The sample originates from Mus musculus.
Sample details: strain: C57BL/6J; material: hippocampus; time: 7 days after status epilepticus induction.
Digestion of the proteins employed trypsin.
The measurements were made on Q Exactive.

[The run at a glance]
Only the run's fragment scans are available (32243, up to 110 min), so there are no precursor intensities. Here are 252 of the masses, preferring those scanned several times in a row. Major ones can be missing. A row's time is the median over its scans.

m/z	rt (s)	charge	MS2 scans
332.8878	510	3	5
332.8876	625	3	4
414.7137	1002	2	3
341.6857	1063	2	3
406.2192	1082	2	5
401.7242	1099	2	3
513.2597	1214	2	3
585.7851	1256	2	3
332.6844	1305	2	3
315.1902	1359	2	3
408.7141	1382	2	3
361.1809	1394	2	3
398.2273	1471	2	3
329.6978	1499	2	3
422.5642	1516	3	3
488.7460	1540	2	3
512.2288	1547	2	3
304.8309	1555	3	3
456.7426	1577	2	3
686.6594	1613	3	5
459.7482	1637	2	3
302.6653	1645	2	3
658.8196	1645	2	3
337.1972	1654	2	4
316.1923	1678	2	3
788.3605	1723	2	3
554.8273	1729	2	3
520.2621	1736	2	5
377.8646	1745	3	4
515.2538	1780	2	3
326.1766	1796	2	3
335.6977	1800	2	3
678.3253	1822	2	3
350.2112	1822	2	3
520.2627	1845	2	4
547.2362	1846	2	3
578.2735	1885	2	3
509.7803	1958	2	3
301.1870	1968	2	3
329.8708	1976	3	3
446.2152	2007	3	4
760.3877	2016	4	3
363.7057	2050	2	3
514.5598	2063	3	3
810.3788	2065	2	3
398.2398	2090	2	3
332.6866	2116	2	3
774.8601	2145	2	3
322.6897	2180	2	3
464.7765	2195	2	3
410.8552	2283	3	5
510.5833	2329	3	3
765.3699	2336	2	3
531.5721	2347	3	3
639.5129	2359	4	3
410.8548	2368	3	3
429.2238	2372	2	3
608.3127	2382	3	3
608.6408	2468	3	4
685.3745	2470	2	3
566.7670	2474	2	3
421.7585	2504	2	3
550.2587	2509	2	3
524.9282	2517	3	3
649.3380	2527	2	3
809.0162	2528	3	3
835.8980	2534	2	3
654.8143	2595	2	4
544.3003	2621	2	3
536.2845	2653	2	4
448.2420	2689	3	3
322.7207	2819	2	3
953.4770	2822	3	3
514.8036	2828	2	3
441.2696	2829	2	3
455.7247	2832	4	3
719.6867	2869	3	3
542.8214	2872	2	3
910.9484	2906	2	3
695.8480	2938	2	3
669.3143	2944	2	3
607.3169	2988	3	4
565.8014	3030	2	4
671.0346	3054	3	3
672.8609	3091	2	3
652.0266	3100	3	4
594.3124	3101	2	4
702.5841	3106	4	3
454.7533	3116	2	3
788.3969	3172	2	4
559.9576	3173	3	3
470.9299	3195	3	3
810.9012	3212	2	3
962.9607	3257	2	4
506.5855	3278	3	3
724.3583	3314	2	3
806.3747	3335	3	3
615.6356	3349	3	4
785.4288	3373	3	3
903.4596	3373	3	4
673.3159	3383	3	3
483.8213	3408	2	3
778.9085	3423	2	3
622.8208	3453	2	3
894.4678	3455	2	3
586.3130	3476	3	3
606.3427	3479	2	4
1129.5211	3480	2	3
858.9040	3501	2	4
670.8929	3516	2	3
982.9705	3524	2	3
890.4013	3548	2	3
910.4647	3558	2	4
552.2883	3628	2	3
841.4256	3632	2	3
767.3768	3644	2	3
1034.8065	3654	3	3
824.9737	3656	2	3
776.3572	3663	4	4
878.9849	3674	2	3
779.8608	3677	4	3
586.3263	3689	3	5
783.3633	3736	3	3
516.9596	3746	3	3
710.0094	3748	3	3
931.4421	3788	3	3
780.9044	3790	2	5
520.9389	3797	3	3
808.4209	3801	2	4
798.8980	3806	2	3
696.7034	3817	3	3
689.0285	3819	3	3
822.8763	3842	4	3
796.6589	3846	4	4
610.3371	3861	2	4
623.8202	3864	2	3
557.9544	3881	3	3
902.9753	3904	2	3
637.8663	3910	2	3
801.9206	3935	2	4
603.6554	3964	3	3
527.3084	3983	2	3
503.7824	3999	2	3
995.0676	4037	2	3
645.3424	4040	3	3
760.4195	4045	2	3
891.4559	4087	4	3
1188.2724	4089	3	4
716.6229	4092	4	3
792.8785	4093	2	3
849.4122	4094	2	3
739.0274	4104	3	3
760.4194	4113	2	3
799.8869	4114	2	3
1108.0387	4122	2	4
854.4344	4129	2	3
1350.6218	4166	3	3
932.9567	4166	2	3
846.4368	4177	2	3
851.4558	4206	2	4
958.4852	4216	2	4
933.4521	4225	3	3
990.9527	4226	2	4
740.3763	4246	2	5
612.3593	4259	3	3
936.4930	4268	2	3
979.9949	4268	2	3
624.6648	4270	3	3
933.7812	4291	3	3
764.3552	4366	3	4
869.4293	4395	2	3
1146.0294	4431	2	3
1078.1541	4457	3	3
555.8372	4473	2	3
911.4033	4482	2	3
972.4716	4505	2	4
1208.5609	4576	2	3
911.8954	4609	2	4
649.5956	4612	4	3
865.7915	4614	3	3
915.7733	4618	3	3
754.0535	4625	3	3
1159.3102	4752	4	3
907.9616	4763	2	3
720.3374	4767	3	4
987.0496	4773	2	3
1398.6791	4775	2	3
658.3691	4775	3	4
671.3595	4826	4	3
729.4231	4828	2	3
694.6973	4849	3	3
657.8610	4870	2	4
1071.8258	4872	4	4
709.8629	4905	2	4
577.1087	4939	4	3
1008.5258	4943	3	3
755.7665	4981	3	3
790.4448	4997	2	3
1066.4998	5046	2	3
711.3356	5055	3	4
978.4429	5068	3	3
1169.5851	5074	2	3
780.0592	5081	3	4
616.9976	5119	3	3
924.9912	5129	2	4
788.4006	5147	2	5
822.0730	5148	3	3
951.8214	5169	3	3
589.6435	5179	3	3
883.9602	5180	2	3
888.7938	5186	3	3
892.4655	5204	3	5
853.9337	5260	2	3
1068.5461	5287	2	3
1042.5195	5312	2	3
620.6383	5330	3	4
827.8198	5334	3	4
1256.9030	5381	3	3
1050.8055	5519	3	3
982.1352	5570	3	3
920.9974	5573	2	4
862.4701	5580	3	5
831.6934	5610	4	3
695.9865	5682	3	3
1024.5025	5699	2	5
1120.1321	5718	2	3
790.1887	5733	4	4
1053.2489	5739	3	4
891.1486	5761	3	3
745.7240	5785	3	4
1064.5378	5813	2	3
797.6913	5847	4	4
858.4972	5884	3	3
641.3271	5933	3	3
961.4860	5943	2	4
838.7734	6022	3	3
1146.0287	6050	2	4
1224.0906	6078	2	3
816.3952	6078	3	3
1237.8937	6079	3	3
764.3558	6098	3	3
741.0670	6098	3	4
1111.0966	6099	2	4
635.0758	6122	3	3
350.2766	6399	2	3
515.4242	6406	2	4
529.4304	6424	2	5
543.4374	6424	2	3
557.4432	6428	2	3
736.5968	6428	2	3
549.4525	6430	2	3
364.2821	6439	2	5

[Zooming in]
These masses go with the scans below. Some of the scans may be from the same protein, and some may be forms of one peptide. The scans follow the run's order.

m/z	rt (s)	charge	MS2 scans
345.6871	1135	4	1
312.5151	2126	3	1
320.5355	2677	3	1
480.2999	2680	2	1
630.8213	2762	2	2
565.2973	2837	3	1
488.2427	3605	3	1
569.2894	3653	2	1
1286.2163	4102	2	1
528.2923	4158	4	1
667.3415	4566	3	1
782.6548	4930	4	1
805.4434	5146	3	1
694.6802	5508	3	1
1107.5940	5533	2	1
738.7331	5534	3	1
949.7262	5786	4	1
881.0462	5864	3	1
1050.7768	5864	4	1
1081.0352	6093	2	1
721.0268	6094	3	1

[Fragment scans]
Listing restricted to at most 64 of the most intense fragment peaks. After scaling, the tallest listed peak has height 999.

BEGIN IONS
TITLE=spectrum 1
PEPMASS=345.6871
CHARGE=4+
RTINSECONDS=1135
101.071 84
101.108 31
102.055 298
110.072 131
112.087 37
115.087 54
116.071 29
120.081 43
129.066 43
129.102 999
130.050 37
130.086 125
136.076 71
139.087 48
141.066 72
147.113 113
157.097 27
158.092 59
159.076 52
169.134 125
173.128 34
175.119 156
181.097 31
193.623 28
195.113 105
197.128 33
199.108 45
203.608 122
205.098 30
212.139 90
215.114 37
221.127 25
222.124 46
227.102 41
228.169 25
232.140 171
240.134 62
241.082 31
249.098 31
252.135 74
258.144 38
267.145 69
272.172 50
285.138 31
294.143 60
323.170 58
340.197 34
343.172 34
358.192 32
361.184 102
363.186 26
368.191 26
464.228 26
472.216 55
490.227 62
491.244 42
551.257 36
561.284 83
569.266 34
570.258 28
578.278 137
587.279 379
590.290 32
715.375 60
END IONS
Explained peaks: -
Match: no reliable match

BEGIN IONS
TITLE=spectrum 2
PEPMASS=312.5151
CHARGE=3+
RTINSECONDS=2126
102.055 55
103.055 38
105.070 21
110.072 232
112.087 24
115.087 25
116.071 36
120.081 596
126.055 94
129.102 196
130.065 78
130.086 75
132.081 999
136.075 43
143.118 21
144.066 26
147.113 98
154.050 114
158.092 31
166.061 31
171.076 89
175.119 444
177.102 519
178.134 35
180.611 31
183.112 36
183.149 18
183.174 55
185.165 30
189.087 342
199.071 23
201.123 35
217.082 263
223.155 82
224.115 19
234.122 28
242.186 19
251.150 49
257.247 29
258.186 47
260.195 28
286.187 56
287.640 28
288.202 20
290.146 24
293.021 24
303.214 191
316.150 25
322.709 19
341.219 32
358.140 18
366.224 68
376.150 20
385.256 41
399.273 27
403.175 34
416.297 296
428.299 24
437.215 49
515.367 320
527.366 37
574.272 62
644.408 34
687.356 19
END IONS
Explained peaks: 175.119 y1 +R, 288.202 y2 +L, 416.297 y3 +K, 515.367 y4 +V, 258.186 y4++, 644.408 y5 +E, 322.709 y5++, 158.092 y1-NH3, 399.273 y3-NH3, 102.055 immonium E, 112.087 immonium R-NH3, 136.075 immonium Y
Match: YGAEVKLR
Probability: 99%

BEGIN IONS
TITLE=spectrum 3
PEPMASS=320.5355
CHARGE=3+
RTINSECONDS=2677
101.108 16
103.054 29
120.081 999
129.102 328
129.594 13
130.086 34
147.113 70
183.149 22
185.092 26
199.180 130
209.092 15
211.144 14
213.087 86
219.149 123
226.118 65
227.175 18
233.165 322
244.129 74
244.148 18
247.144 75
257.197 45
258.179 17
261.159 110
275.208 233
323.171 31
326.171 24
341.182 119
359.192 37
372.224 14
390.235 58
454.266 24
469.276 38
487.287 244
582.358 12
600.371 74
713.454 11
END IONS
Explained peaks: 147.113 y1 +K, 275.208 y2 +K, 390.235 y3 +D, 487.287 y4 +P, 244.148 y4++, 600.371 y5 +L, 713.454 y6 +L, 247.144 b2 +VF, 129.102 y1-H2O, 130.086 y1-NH3, 257.197 y2-H2O, 258.179 y2-NH3, 129.594 y2-NH3++, 372.224 y3-H2O, 469.276 y4-H2O, 582.358 y5-H2O, 219.149 a2, 183.149 LP-CO internal, 185.092 PD-CO internal, 199.180 LL-CO internal, 211.144 LP internal, 213.087 PD internal, 227.175 LL internal, 233.165 FL-CO internal, 244.129 DK internal, 261.159 FL internal, 326.171 LPD internal, 341.182 PDK internal, 454.266 LPDK internal, 101.108 immonium K, 120.081 immonium F
Match: VFLLPDKK
Probability: 99%

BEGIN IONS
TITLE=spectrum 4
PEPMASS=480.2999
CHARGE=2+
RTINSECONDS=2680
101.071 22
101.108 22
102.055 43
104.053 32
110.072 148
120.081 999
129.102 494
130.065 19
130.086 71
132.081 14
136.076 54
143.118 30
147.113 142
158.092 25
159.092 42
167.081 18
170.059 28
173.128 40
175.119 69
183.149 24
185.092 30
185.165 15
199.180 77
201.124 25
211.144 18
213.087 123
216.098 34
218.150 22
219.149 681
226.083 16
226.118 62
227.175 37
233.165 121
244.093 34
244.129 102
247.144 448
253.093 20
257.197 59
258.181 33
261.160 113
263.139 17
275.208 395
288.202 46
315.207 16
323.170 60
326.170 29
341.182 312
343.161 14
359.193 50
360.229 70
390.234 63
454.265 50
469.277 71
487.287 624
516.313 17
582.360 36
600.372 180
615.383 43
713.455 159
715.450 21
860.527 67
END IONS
The same neutral mass as scan 3, at another charge and at about the same time. Shared peaks include scan 3's b2, y1, y2, y3, y4, y5 and y6.
Explained peaks: 147.113 y1 +K, 275.208 y2 +K, 390.234 y3 +D, 487.287 y4 +P, 600.372 y5 +L, 713.455 y6 +L, 860.527 y7 +F, 247.144 b2 +VF, 360.229 b3 +L, 129.102 y1-H2O, 130.086 y1-NH3, 257.197 y2-H2O, 258.181 y2-NH3, 469.277 y4-H2O, 582.360 y5-H2O, 219.149 a2, 183.149 LP-CO internal, 185.092 PD-CO internal, 199.180 LL-CO internal, 211.144 LP internal, 213.087 PD internal, 227.175 LL internal, 233.165 FL-CO internal, 244.129 DK internal, 261.160 FL internal, 326.170 LPD internal, 341.182 PDK internal, 454.265 LPDK internal, 101.108 immonium K, 120.081 immonium F
Match: VFLLPDKK
Probability: 99%

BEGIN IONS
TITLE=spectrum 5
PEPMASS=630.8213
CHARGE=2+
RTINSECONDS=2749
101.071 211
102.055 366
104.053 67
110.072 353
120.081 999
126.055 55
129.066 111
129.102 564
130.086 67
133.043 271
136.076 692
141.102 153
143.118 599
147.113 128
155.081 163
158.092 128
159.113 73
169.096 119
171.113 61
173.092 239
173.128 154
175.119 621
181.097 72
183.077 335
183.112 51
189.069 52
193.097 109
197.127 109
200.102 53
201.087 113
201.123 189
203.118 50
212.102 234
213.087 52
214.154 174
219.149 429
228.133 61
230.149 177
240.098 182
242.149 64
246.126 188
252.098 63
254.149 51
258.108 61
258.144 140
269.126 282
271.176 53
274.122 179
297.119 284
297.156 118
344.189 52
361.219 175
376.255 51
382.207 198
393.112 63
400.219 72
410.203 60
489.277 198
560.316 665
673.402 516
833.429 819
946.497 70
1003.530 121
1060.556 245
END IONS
Explained peaks: 175.119 y1 +R, 361.219 y3 +SV, 489.277 y4 +Q, 560.316 y5 +A, 673.402 y6 +I, 833.429 y7 +C[+57.0215], 1003.530 y9 +GL, 1060.556 y10 +G, 201.087 b2 +EA, 258.108 b3 +G, 158.092 y1-NH3, 344.189 y3-NH3, 183.077 b2-H2O, 240.098 b3-H2O, 297.119 b4-H2O, 410.203 b5-H2O, 102.055 a1, 173.092 a2, 228.133 GGL internal, 400.219 IAQS internal, 101.071 immonium Q, 133.043 immonium C(cam)
Match: EAGGLC[+57.0215]IAQSVR
Probability: 99%

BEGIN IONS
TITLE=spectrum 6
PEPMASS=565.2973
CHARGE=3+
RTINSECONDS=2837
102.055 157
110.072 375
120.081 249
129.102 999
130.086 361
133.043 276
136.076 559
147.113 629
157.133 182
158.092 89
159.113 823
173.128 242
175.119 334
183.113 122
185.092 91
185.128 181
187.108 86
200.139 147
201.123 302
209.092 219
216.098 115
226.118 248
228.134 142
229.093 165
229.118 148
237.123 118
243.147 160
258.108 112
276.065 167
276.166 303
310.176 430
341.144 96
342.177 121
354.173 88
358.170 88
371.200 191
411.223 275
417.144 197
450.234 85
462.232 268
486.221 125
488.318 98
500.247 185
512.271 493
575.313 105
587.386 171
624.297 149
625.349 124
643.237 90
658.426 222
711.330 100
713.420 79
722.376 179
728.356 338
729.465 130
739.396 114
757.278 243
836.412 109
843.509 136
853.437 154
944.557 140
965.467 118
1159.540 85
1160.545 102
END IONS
Explained peaks: 147.113 y1 +K, 310.176 y2 +Y, 411.223 y3 +T, 512.271 y4 +T, 625.349 y5 +I, 739.396 y6 +N, 853.437 y7 +N, 243.147 b2 +NK, 371.200 b3 +Q, 500.247 b4 +E, 728.356 b6 +LD, 129.102 y1-H2O, 130.086 y1-NH3, 722.376 y6-NH3, 836.412 y7-NH3, 226.118 b2-NH3, 354.173 b3-NH3, 711.330 b6-NH3, 342.177 INN internal, 486.221 QELD internal, 102.055 immonium E, 136.076 immonium Y
Match: NKQELDINNITTYK
Probability: 99%
Likely co-fragmented peptide: LATNAAVTVLR [z=2] - 175.119 y1, 185.128 b2, 488.318 y4, 587.386 y5, 658.426 y6, 729.465 y7, 843.509 y8, 944.557 y9

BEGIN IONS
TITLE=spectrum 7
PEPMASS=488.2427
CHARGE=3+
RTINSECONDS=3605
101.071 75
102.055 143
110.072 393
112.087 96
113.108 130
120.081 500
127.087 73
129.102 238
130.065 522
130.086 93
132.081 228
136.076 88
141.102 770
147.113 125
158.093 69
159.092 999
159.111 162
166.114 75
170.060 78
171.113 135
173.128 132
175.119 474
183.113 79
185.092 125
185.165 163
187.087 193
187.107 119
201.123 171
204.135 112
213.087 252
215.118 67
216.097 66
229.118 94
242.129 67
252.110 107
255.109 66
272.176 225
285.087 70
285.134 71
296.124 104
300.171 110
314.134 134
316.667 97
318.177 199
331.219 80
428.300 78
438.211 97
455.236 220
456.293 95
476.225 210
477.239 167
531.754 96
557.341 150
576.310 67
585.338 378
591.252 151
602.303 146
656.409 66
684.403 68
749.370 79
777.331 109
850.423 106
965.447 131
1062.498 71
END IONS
Explained peaks: 147.113 y1 +K, 204.135 y2 +G, 318.177 y3 +N, 455.236 y4 +H, 602.303 y5 +F, 749.370 y6 +F, 850.423 y7 +T, 965.447 y8 +D, 1062.498 y9 +P, 531.754 y9++, 300.171 b2 +IW, 129.102 y1-H2O, 130.086 y1-NH3, 187.107 y2-NH3, 438.211 y4-NH3, 272.176 a2, 296.124 TPD-H2O internal, 314.134 TPD internal, 110.072 immonium H, 120.081 immonium F, 159.092 immonium W
Match: IWTPDTFFHNGK
Probability: 98%

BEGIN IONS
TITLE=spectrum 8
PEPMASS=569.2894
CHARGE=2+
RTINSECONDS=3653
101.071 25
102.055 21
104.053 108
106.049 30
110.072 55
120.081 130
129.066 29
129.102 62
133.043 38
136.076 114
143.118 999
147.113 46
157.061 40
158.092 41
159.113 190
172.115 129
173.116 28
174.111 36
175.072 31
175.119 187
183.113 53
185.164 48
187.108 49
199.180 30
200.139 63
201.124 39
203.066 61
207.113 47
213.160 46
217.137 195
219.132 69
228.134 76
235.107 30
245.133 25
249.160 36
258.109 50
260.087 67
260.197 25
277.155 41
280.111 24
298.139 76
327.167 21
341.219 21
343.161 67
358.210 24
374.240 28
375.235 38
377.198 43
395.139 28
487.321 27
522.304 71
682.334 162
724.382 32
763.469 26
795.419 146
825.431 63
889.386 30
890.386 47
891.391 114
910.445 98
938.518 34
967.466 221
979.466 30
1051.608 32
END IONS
Explained peaks: 175.119 y1 +R, 375.235 y3 +SL, 522.304 y4 +F, 682.334 y5 +C[+57.0215], 795.419 y6 +I, 910.445 y7 +D, 967.466 y8 +G, 228.134 b2 +[+57.0215]-LG, 343.161 b3 +D, 158.092 y1-NH3, 358.210 y3-NH3, 143.118 a1, 200.139 a2, 183.113 SL-H2O internal, 201.124 SL internal, 207.113 FS-CO internal, 235.107 FS internal, 395.139 C[+57.0215]FS internal, 120.081 immonium F, 133.043 immonium C(cam)
Match: [+57.0215]-LGDIC[+57.0215]FSLR
Probability: 85%

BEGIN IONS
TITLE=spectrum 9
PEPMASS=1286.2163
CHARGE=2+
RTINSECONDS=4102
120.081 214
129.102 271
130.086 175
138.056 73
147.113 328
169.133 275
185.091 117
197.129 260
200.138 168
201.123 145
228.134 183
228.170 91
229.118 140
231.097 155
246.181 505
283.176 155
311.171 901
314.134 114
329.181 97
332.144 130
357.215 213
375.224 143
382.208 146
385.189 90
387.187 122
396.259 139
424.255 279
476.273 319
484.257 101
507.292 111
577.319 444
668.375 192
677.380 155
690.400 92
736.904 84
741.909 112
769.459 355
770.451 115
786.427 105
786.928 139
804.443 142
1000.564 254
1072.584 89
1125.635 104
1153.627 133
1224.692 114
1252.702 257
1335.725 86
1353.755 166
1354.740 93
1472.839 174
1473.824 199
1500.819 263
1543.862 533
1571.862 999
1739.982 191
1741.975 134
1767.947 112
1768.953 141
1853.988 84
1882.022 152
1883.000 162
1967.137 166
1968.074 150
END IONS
Explained peaks: 147.113 y1 +K, 246.181 y2 +V, 375.224 y3 +E, 476.273 y4 +T, 577.319 y5 +T, 690.400 y6 +I, 804.443 y7 +N, 1000.564 y9 +PV, 229.118 b2 +VE, 387.187 b4 +TG, 769.459 b7 +ILR, 1153.627 b11, 1252.702 b12 +V, 1353.755 b13 +T, 677.380 b13++, 1500.819 b14 +F, 1571.862 b15 +A, 786.427 b15++, 1882.022 b18 +PVN, 129.102 y1-H2O, 130.086 y1-NH3, 228.170 y2-H2O, 357.215 y3-H2O, 668.375 b13-H2O++, 741.909 b14-H2O++, 201.123 a2, 1543.862 a15, 169.133 PV-CO internal, 197.129 PV internal, 200.138 NI-CO internal, 228.134 NI internal, 231.097 ET internal, 311.171 PVN internal, 314.134 TTE-H2O internal, 329.181 NIT internal, 332.144 TTE internal, 382.208 APVN internal, 385.189 PGMV internal, 424.255 PVNI internal, 484.257 PGMVV internal, 120.081 immonium F, 786.928 b15++ isotope
Match: VETGILRPGMVVTFAPVNITTEVK
Probability: 99%

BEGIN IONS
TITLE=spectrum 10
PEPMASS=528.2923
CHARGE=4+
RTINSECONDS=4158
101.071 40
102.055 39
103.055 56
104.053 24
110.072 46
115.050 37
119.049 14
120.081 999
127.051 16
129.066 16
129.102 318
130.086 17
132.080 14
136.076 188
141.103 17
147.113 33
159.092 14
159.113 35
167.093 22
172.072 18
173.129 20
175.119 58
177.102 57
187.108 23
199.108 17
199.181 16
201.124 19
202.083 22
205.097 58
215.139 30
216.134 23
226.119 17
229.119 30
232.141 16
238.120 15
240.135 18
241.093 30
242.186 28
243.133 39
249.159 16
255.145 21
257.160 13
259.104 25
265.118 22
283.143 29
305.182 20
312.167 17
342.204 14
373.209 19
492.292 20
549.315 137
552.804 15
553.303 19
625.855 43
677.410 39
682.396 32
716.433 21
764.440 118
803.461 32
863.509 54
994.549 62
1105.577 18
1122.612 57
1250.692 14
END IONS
Explained peaks: 175.119 y1 +R, 232.141 y2 +G, 492.292 y4 +FL, 549.315 y5 +G, 677.410 y6 +K, 764.440 y7 +S, 863.509 y8 +V, 994.549 y9 +M, 1122.612 y10 +Q, 1250.692 y11 +K, 625.855 y11++, 682.396 y12++ +L, 803.461 y14++ +EL, 205.097 b2 +FG, 1105.577 y10-NH3, 552.804 y10-H2O++, 177.102 a2, 115.050 GG internal, 159.113 SV-CO internal, 172.072 GGG internal, 187.108 SV internal, 201.124 VE-CO internal, 202.083 GGS internal, 215.139 EL-CO internal, 216.134 SK internal, 229.119 VE internal, 242.186 LK internal, 243.133 EL internal, 257.160 KQ internal, 259.104 GGGS internal, 342.204 VEL internal, 101.071 immonium Q, 102.055 immonium E, 104.053 immonium M, 120.081 immonium F, 553.303 y10-H2O++ isotope
Match: FGGGSVELLKQMVSKGFLGR
Probability: 99%

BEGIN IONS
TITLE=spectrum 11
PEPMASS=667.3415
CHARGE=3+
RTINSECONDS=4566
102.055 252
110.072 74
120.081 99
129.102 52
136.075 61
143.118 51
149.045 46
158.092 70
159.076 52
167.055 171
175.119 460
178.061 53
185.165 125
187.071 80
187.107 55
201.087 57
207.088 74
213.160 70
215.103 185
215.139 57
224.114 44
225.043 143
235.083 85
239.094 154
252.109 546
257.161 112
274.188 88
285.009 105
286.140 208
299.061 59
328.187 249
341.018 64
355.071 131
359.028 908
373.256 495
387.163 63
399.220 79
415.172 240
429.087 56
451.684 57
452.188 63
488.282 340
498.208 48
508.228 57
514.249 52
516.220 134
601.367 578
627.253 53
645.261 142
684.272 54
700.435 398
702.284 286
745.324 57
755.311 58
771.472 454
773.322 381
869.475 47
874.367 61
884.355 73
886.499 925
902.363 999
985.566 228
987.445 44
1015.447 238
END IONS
Explained peaks: -
Match: not identified

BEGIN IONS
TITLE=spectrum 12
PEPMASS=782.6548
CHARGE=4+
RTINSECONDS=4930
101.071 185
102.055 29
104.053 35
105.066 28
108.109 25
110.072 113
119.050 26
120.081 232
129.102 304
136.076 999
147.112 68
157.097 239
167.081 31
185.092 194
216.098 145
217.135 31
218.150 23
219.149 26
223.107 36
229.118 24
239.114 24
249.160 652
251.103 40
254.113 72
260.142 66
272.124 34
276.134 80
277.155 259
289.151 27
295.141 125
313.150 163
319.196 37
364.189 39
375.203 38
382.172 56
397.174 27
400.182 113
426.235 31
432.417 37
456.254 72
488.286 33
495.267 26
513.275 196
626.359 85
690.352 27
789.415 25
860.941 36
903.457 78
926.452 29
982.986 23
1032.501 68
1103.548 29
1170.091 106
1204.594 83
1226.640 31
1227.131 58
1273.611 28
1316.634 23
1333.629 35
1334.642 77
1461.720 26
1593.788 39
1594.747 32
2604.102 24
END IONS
Explained peaks: 147.112 y1 +K, 218.150 y2 +A, 319.196 y3 +T, 456.254 y4 +H, 513.275 y5 +G, 626.359 y6 +L, 903.457 y8 +NY, 1032.501 y9 +E, 1103.548 y10 +A, 1204.594 y11 +T, 1333.629 y12 +E, 1461.720 y13 +K, 860.941 y15++ +KM, 926.452 y16++ +M, 982.986 y17++ +L, 1226.640 y22++, 277.155 b2 +LY, 364.189 b3 +S, 789.415 b7, 1170.091 b21++, 129.102 y1-H2O, 495.267 y5-H2O, 1316.634 y12-NH3, 249.160 a2, 157.097 SP-CO internal, 167.081 SP-H2O internal, 185.092 SP internal, 216.098 SQ internal, 223.107 YS-CO internal, 239.114 HT internal, 251.103 YS internal, 254.113 SPS-H2O internal, 260.142 MK internal, 272.124 SPS internal, 276.134 GAF internal, 295.141 PSQ-H2O internal, 313.150 PSQ internal, 375.203 GAFV internal, 400.182 SPSQ internal, 426.235 PSQI internal, 101.071 immonium Q, 102.055 immonium E, 104.053 immonium M, 110.072 immonium H, 120.081 immonium F, 136.076 immonium Y, 1227.131 y22++ isotope
Match: LYSPSQIGAFVLMKMKETAENYLGHTAK
Probability: 99%

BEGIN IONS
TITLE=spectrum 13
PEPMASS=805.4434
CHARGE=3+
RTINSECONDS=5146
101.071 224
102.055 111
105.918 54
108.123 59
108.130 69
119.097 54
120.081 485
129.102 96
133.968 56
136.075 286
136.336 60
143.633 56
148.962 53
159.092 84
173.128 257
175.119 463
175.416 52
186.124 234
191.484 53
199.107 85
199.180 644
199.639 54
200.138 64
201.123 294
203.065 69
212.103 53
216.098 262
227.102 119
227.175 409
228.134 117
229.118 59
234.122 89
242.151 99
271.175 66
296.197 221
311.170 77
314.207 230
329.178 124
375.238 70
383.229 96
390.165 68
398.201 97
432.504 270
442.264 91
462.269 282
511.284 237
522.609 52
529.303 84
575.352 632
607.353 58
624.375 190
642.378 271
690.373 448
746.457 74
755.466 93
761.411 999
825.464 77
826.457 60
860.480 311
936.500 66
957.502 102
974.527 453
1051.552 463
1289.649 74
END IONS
Explained peaks: 175.119 y1 +R, 375.238 y3 +SL, 462.269 y4 +S, 575.352 y5 +L, 690.373 y6 +D, 761.411 y7 +A, 860.480 y8 +V, 974.527 y9 +N, 1289.649 y12 +DSL, 227.175 b2 +II, 314.207 b3 +S, 642.378 b6 +LSQ, 755.466 b7 +L, 271.175 y2-NH3, 957.502 y9-NH3, 296.197 b3-H2O, 624.375 b6-H2O, 199.180 a2, 173.128 IS-CO internal, 200.138 LN-CO internal, 201.123 IS internal, 203.065 DS internal, 216.098 SQ internal, 228.134 LN internal, 229.118 DL internal, 242.151 QL internal, 442.264 LSQL internal, 101.071 immonium Q, 102.055 immonium E
Match: IISLSQLLQEDSLNVADLSSLR
Probability: 99%

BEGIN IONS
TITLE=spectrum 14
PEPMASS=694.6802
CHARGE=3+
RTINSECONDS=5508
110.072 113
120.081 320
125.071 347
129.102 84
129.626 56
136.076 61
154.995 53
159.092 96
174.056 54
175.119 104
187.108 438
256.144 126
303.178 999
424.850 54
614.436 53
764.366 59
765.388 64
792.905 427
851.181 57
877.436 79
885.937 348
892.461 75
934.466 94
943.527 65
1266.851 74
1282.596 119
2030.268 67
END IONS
Explained peaks: 175.119 y1 +R, 303.178 y2 +Q, 764.366 y6, 877.436 y7 +L, 792.905 y14++, 885.937 y15++ +W, 934.466 y16++ +P, 187.108 a2, 120.081 immonium F, 159.092 immonium W
Match: DVPWGVDSLITLAFQDQR and a sodium ion in place of a proton (+21.982 Da), position not fixed by the fragments
Probability: 40%

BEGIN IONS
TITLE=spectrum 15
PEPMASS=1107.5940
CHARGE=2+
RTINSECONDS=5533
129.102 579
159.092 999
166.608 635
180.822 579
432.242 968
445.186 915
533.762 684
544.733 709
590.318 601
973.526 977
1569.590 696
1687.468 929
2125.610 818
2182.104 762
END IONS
Explained peaks: 432.242 y4, 590.318 y6 +SA, 973.526 y10, 129.102 y1-H2O, 445.186 INC[+57.0215]G internal
Match: EGISINC[+57.0215]GLLALGNVISALGDK
Probability: 60%

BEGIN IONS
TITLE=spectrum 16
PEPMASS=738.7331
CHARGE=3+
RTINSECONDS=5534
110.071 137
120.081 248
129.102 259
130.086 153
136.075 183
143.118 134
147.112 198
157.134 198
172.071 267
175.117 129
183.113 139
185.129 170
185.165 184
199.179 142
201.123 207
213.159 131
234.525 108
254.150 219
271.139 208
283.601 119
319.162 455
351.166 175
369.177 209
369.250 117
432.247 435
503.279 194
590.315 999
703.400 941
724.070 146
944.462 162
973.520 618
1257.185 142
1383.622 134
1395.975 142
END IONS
Explained peaks: 147.112 y1 +K, 319.162 y3 +GD, 432.247 y4 +L, 503.279 y5 +A, 590.315 y6 +S, 703.400 y7 +I, 973.520 y10 +GNV, 944.462 b9, 129.102 y1-H2O, 130.086 y1-NH3, 369.177 b4-H2O, 157.134 LA-CO internal, 172.071 GN internal, 183.113 IS-H2O internal, 185.129 LA internal, 185.165 VI-CO internal, 201.123 IS internal, 213.159 VI internal, 271.139 GNV internal
Match: EGISINC[+57.0215]GLLALGNVISALGDK
Probability: 90%

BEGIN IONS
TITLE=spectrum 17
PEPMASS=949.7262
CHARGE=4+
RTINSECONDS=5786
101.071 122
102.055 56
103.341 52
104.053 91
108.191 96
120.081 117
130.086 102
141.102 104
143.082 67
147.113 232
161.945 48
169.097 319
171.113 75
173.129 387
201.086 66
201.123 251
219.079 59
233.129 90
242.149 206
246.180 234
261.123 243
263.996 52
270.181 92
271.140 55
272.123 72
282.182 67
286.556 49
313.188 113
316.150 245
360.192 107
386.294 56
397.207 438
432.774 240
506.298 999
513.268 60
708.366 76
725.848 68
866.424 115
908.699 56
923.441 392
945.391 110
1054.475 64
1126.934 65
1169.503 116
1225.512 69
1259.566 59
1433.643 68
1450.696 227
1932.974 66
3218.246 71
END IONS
Explained peaks: 147.113 y1 +K, 246.180 y2 +V, 506.298 y4 +PY, 708.366 y6 +SD, 866.424 y8 +GT, 923.441 y9 +G, 1054.475 y10 +M, 1169.503 y11 +D, 1450.696 y14 +PAL, 725.848 y14++, 201.123 b2 +SL, 316.150 b3 +D, 1225.512 b10, 130.086 y1-NH3, 1433.643 b12-H2O, 173.129 a2, 141.102 PA-CO internal, 143.082 AA internal, 169.097 PA internal, 171.113 GI internal, 201.086 AE internal, 233.129 PY-CO internal, 242.149 QL internal, 261.123 PY internal, 270.181 LVG internal, 271.140 QAA internal, 272.123 AAE internal, 282.182 LPA internal, 313.188 IQA internal, 360.192 PYV internal, 397.207 PALD internal, 101.071 immonium Q, 102.055 immonium E, 104.053 immonium M, 120.081 immonium F
Match: SLDYDFQNNQLLVGIIQAAELPALDMGGTSDPYVK
Probability: 90%

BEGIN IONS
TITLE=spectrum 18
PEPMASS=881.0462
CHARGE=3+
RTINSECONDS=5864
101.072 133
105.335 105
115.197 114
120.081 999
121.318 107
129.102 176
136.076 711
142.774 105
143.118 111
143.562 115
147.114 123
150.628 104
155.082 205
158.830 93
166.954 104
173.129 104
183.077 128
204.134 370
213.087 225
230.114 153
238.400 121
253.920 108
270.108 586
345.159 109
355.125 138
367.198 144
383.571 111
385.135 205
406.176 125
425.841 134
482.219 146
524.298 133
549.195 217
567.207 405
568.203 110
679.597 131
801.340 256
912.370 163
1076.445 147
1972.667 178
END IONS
Explained peaks: 147.114 y1 +K, 204.134 y2 +G, 367.198 y3 +Y, 482.219 y4 +D, 801.340 y7 +SMT, 183.077 b2 +[-17.0265]-QA, 355.125 b4 +DG, 567.207 b6 +PD, 129.102 y1-H2O, 912.370 y8-NH3, 549.195 b6-H2O, 155.082 a2, 270.108 a3, 213.087 PD internal, 230.114 TQ internal, 385.135 DGPD internal, 101.072 immonium Q, 120.081 immonium F, 136.076 immonium Y
Match: [-17.0265]-QADGPDMQSLFTQYFQSMTDYGK
Probability: 90%

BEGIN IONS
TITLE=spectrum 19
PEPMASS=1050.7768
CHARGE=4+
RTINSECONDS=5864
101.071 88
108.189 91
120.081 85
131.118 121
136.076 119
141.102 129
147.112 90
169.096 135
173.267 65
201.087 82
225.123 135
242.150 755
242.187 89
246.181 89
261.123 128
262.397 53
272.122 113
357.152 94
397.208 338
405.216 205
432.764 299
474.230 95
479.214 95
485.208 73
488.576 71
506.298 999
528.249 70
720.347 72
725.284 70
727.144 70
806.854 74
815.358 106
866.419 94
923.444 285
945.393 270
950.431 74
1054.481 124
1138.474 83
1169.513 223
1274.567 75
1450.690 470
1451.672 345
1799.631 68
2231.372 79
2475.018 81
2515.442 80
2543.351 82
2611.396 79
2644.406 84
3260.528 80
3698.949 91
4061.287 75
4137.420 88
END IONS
Compared with scan 17, the neutral mass is about 404.20 Da heavier. Shared peaks include scan 17's y1, y2, y4, y8, y9, y10, y11 and y14. Moved by the same mass: scan 17's b3 to 720.347 (b6 here).
Explained peaks: 147.112 y1 +K, 246.181 y2 +V, 506.298 y4 +PY, 866.419 y8, 923.444 y9 +G, 1054.481 y10 +M, 1169.513 y11 +D, 1450.690 y14 +PAL, 242.150 b2 +LQ, 405.216 b3 +Y, 720.347 b6 +SLD, 225.123 b2-NH3, 474.230 b4-H2O, 141.102 PA-CO internal, 169.096 PA internal, 201.087 AE internal, 261.123 PY internal, 272.122 AAE internal, 357.152 QNN internal, 397.208 PALD internal, 479.214 YSLD internal, 485.208 QNNQ internal, 528.249 PALDM internal, 101.071 immonium Q, 120.081 immonium F, 136.076 immonium Y
Match: LQYSLDYDFQNNQLLVGIIQAAELPALDMGGTSDPYVK
Probability: 90%

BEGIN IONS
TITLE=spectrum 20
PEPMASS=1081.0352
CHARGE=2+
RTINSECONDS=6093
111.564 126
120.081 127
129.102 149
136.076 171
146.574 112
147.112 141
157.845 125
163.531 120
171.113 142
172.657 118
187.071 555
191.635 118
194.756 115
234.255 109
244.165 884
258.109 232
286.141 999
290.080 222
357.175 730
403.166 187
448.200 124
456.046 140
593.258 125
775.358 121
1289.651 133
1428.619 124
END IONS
Explained peaks: 147.112 y1 +K, 244.165 y2 +P, 1289.651 y10, 187.071 b2 +DA, 286.141 b3 +V, 357.175 b4 +A, 129.102 y1-H2O, 171.113 AV internal, 258.109 EQ internal, 290.080 C[+57.0215]E internal, 403.166 LC[+57.0215]E internal, 448.200 FNW internal, 120.081 immonium F
Match: DAVALC[+57.0215]ELFNWLEQEVPK
Probability: 90%

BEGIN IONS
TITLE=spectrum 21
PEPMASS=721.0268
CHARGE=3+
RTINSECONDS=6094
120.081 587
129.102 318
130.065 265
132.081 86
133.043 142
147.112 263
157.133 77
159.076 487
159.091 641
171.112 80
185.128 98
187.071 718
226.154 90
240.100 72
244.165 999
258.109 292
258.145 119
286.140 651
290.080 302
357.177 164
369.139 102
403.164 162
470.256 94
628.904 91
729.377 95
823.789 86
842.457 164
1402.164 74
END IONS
Same neutral mass as scan 20, at another charge and at about the same time. Shared peaks include that scan's b2, b3, b4, y1 and y2.
Explained peaks: 147.112 y1 +K, 244.165 y2 +P, 729.377 y6, 842.457 y7 +L, 187.071 b2 +DA, 286.140 b3 +V, 357.177 b4 +A, 470.256 b5 +L, 129.102 y1-H2O, 226.154 y2-H2O, 159.076 a2, 258.145 a3, 157.133 AL-CO internal, 171.112 AV internal, 185.128 AL internal, 258.109 EQ internal, 290.080 C[+57.0215]E internal, 403.164 LC[+57.0215]E internal, 120.081 immonium F, 133.043 immonium C(cam), 159.091 immonium W
Match: DAVALC[+57.0215]ELFNWLEQEVPK
Probability: 90%

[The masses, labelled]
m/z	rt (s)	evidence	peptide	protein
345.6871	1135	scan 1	no label	-
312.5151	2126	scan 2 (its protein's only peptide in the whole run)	YGAEVKLR	Trpm1 (or a close relative) (rests on one peptide)
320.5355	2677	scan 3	VFLLPDKK	Syt1 (or a close relative)
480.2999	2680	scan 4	VFLLPDKK	Syt1 (or a close relative)
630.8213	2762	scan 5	EAGGLC[+57.0215]IAQSVR	Grm7
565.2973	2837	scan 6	NKQELDINNITTYK	Calb1
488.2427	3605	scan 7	IWTPDTFFHNGK	Gabra1 (or a close relative)
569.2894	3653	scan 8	[+57.0215]-LGDIC[+57.0215]FSLR	Syt1 (or a close relative)
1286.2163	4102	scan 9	VETGILRPGMVVTFAPVNITTEVK	Eef1a2
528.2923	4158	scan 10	FGGGSVELLKQMVSKGFLGR	Hadha
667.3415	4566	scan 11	no label	-
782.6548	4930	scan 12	LYSPSQIGAFVLMKMKETAENYLGHTAK	Hspa9
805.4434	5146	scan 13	IISLSQLLQEDSLNVADLSSLR	Psme2
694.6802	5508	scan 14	DVPWGVDSLITLAFQDQR + a sodium ion in place of a proton (+21.982 Da) (site open) (only a guess)	Fscn1, if the peptide is right
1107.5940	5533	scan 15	EGISINC[+57.0215]GLLALGNVISALGDK (uncertain)	Kif21a, if the peptide is right
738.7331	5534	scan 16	EGISINC[+57.0215]GLLALGNVISALGDK	Kif21a
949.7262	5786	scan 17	SLDYDFQNNQLLVGIIQAAELPALDMGGTSDPYVK	Syt1
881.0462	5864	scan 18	[-17.0265]-QADGPDMQSLFTQYFQSMTDYGK	Apoa2
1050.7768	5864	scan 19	LQYSLDYDFQNNQLLVGIIQAAELPALDMGGTSDPYVK	Syt1
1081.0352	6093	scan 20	DAVALC[+57.0215]ELFNWLEQEVPK	Xpnpep1
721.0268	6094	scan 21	DAVALC[+57.0215]ELFNWLEQEVPK	Xpnpep1

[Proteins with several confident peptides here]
- Scans 3, 4, 8, 17 and 19: 4 peptides of Synaptotagmin-1 (Syt1, P46096). These scans cover residues 145-190 and 273-281 of its 421 residues. 2 of the peptides could also come from a close relative.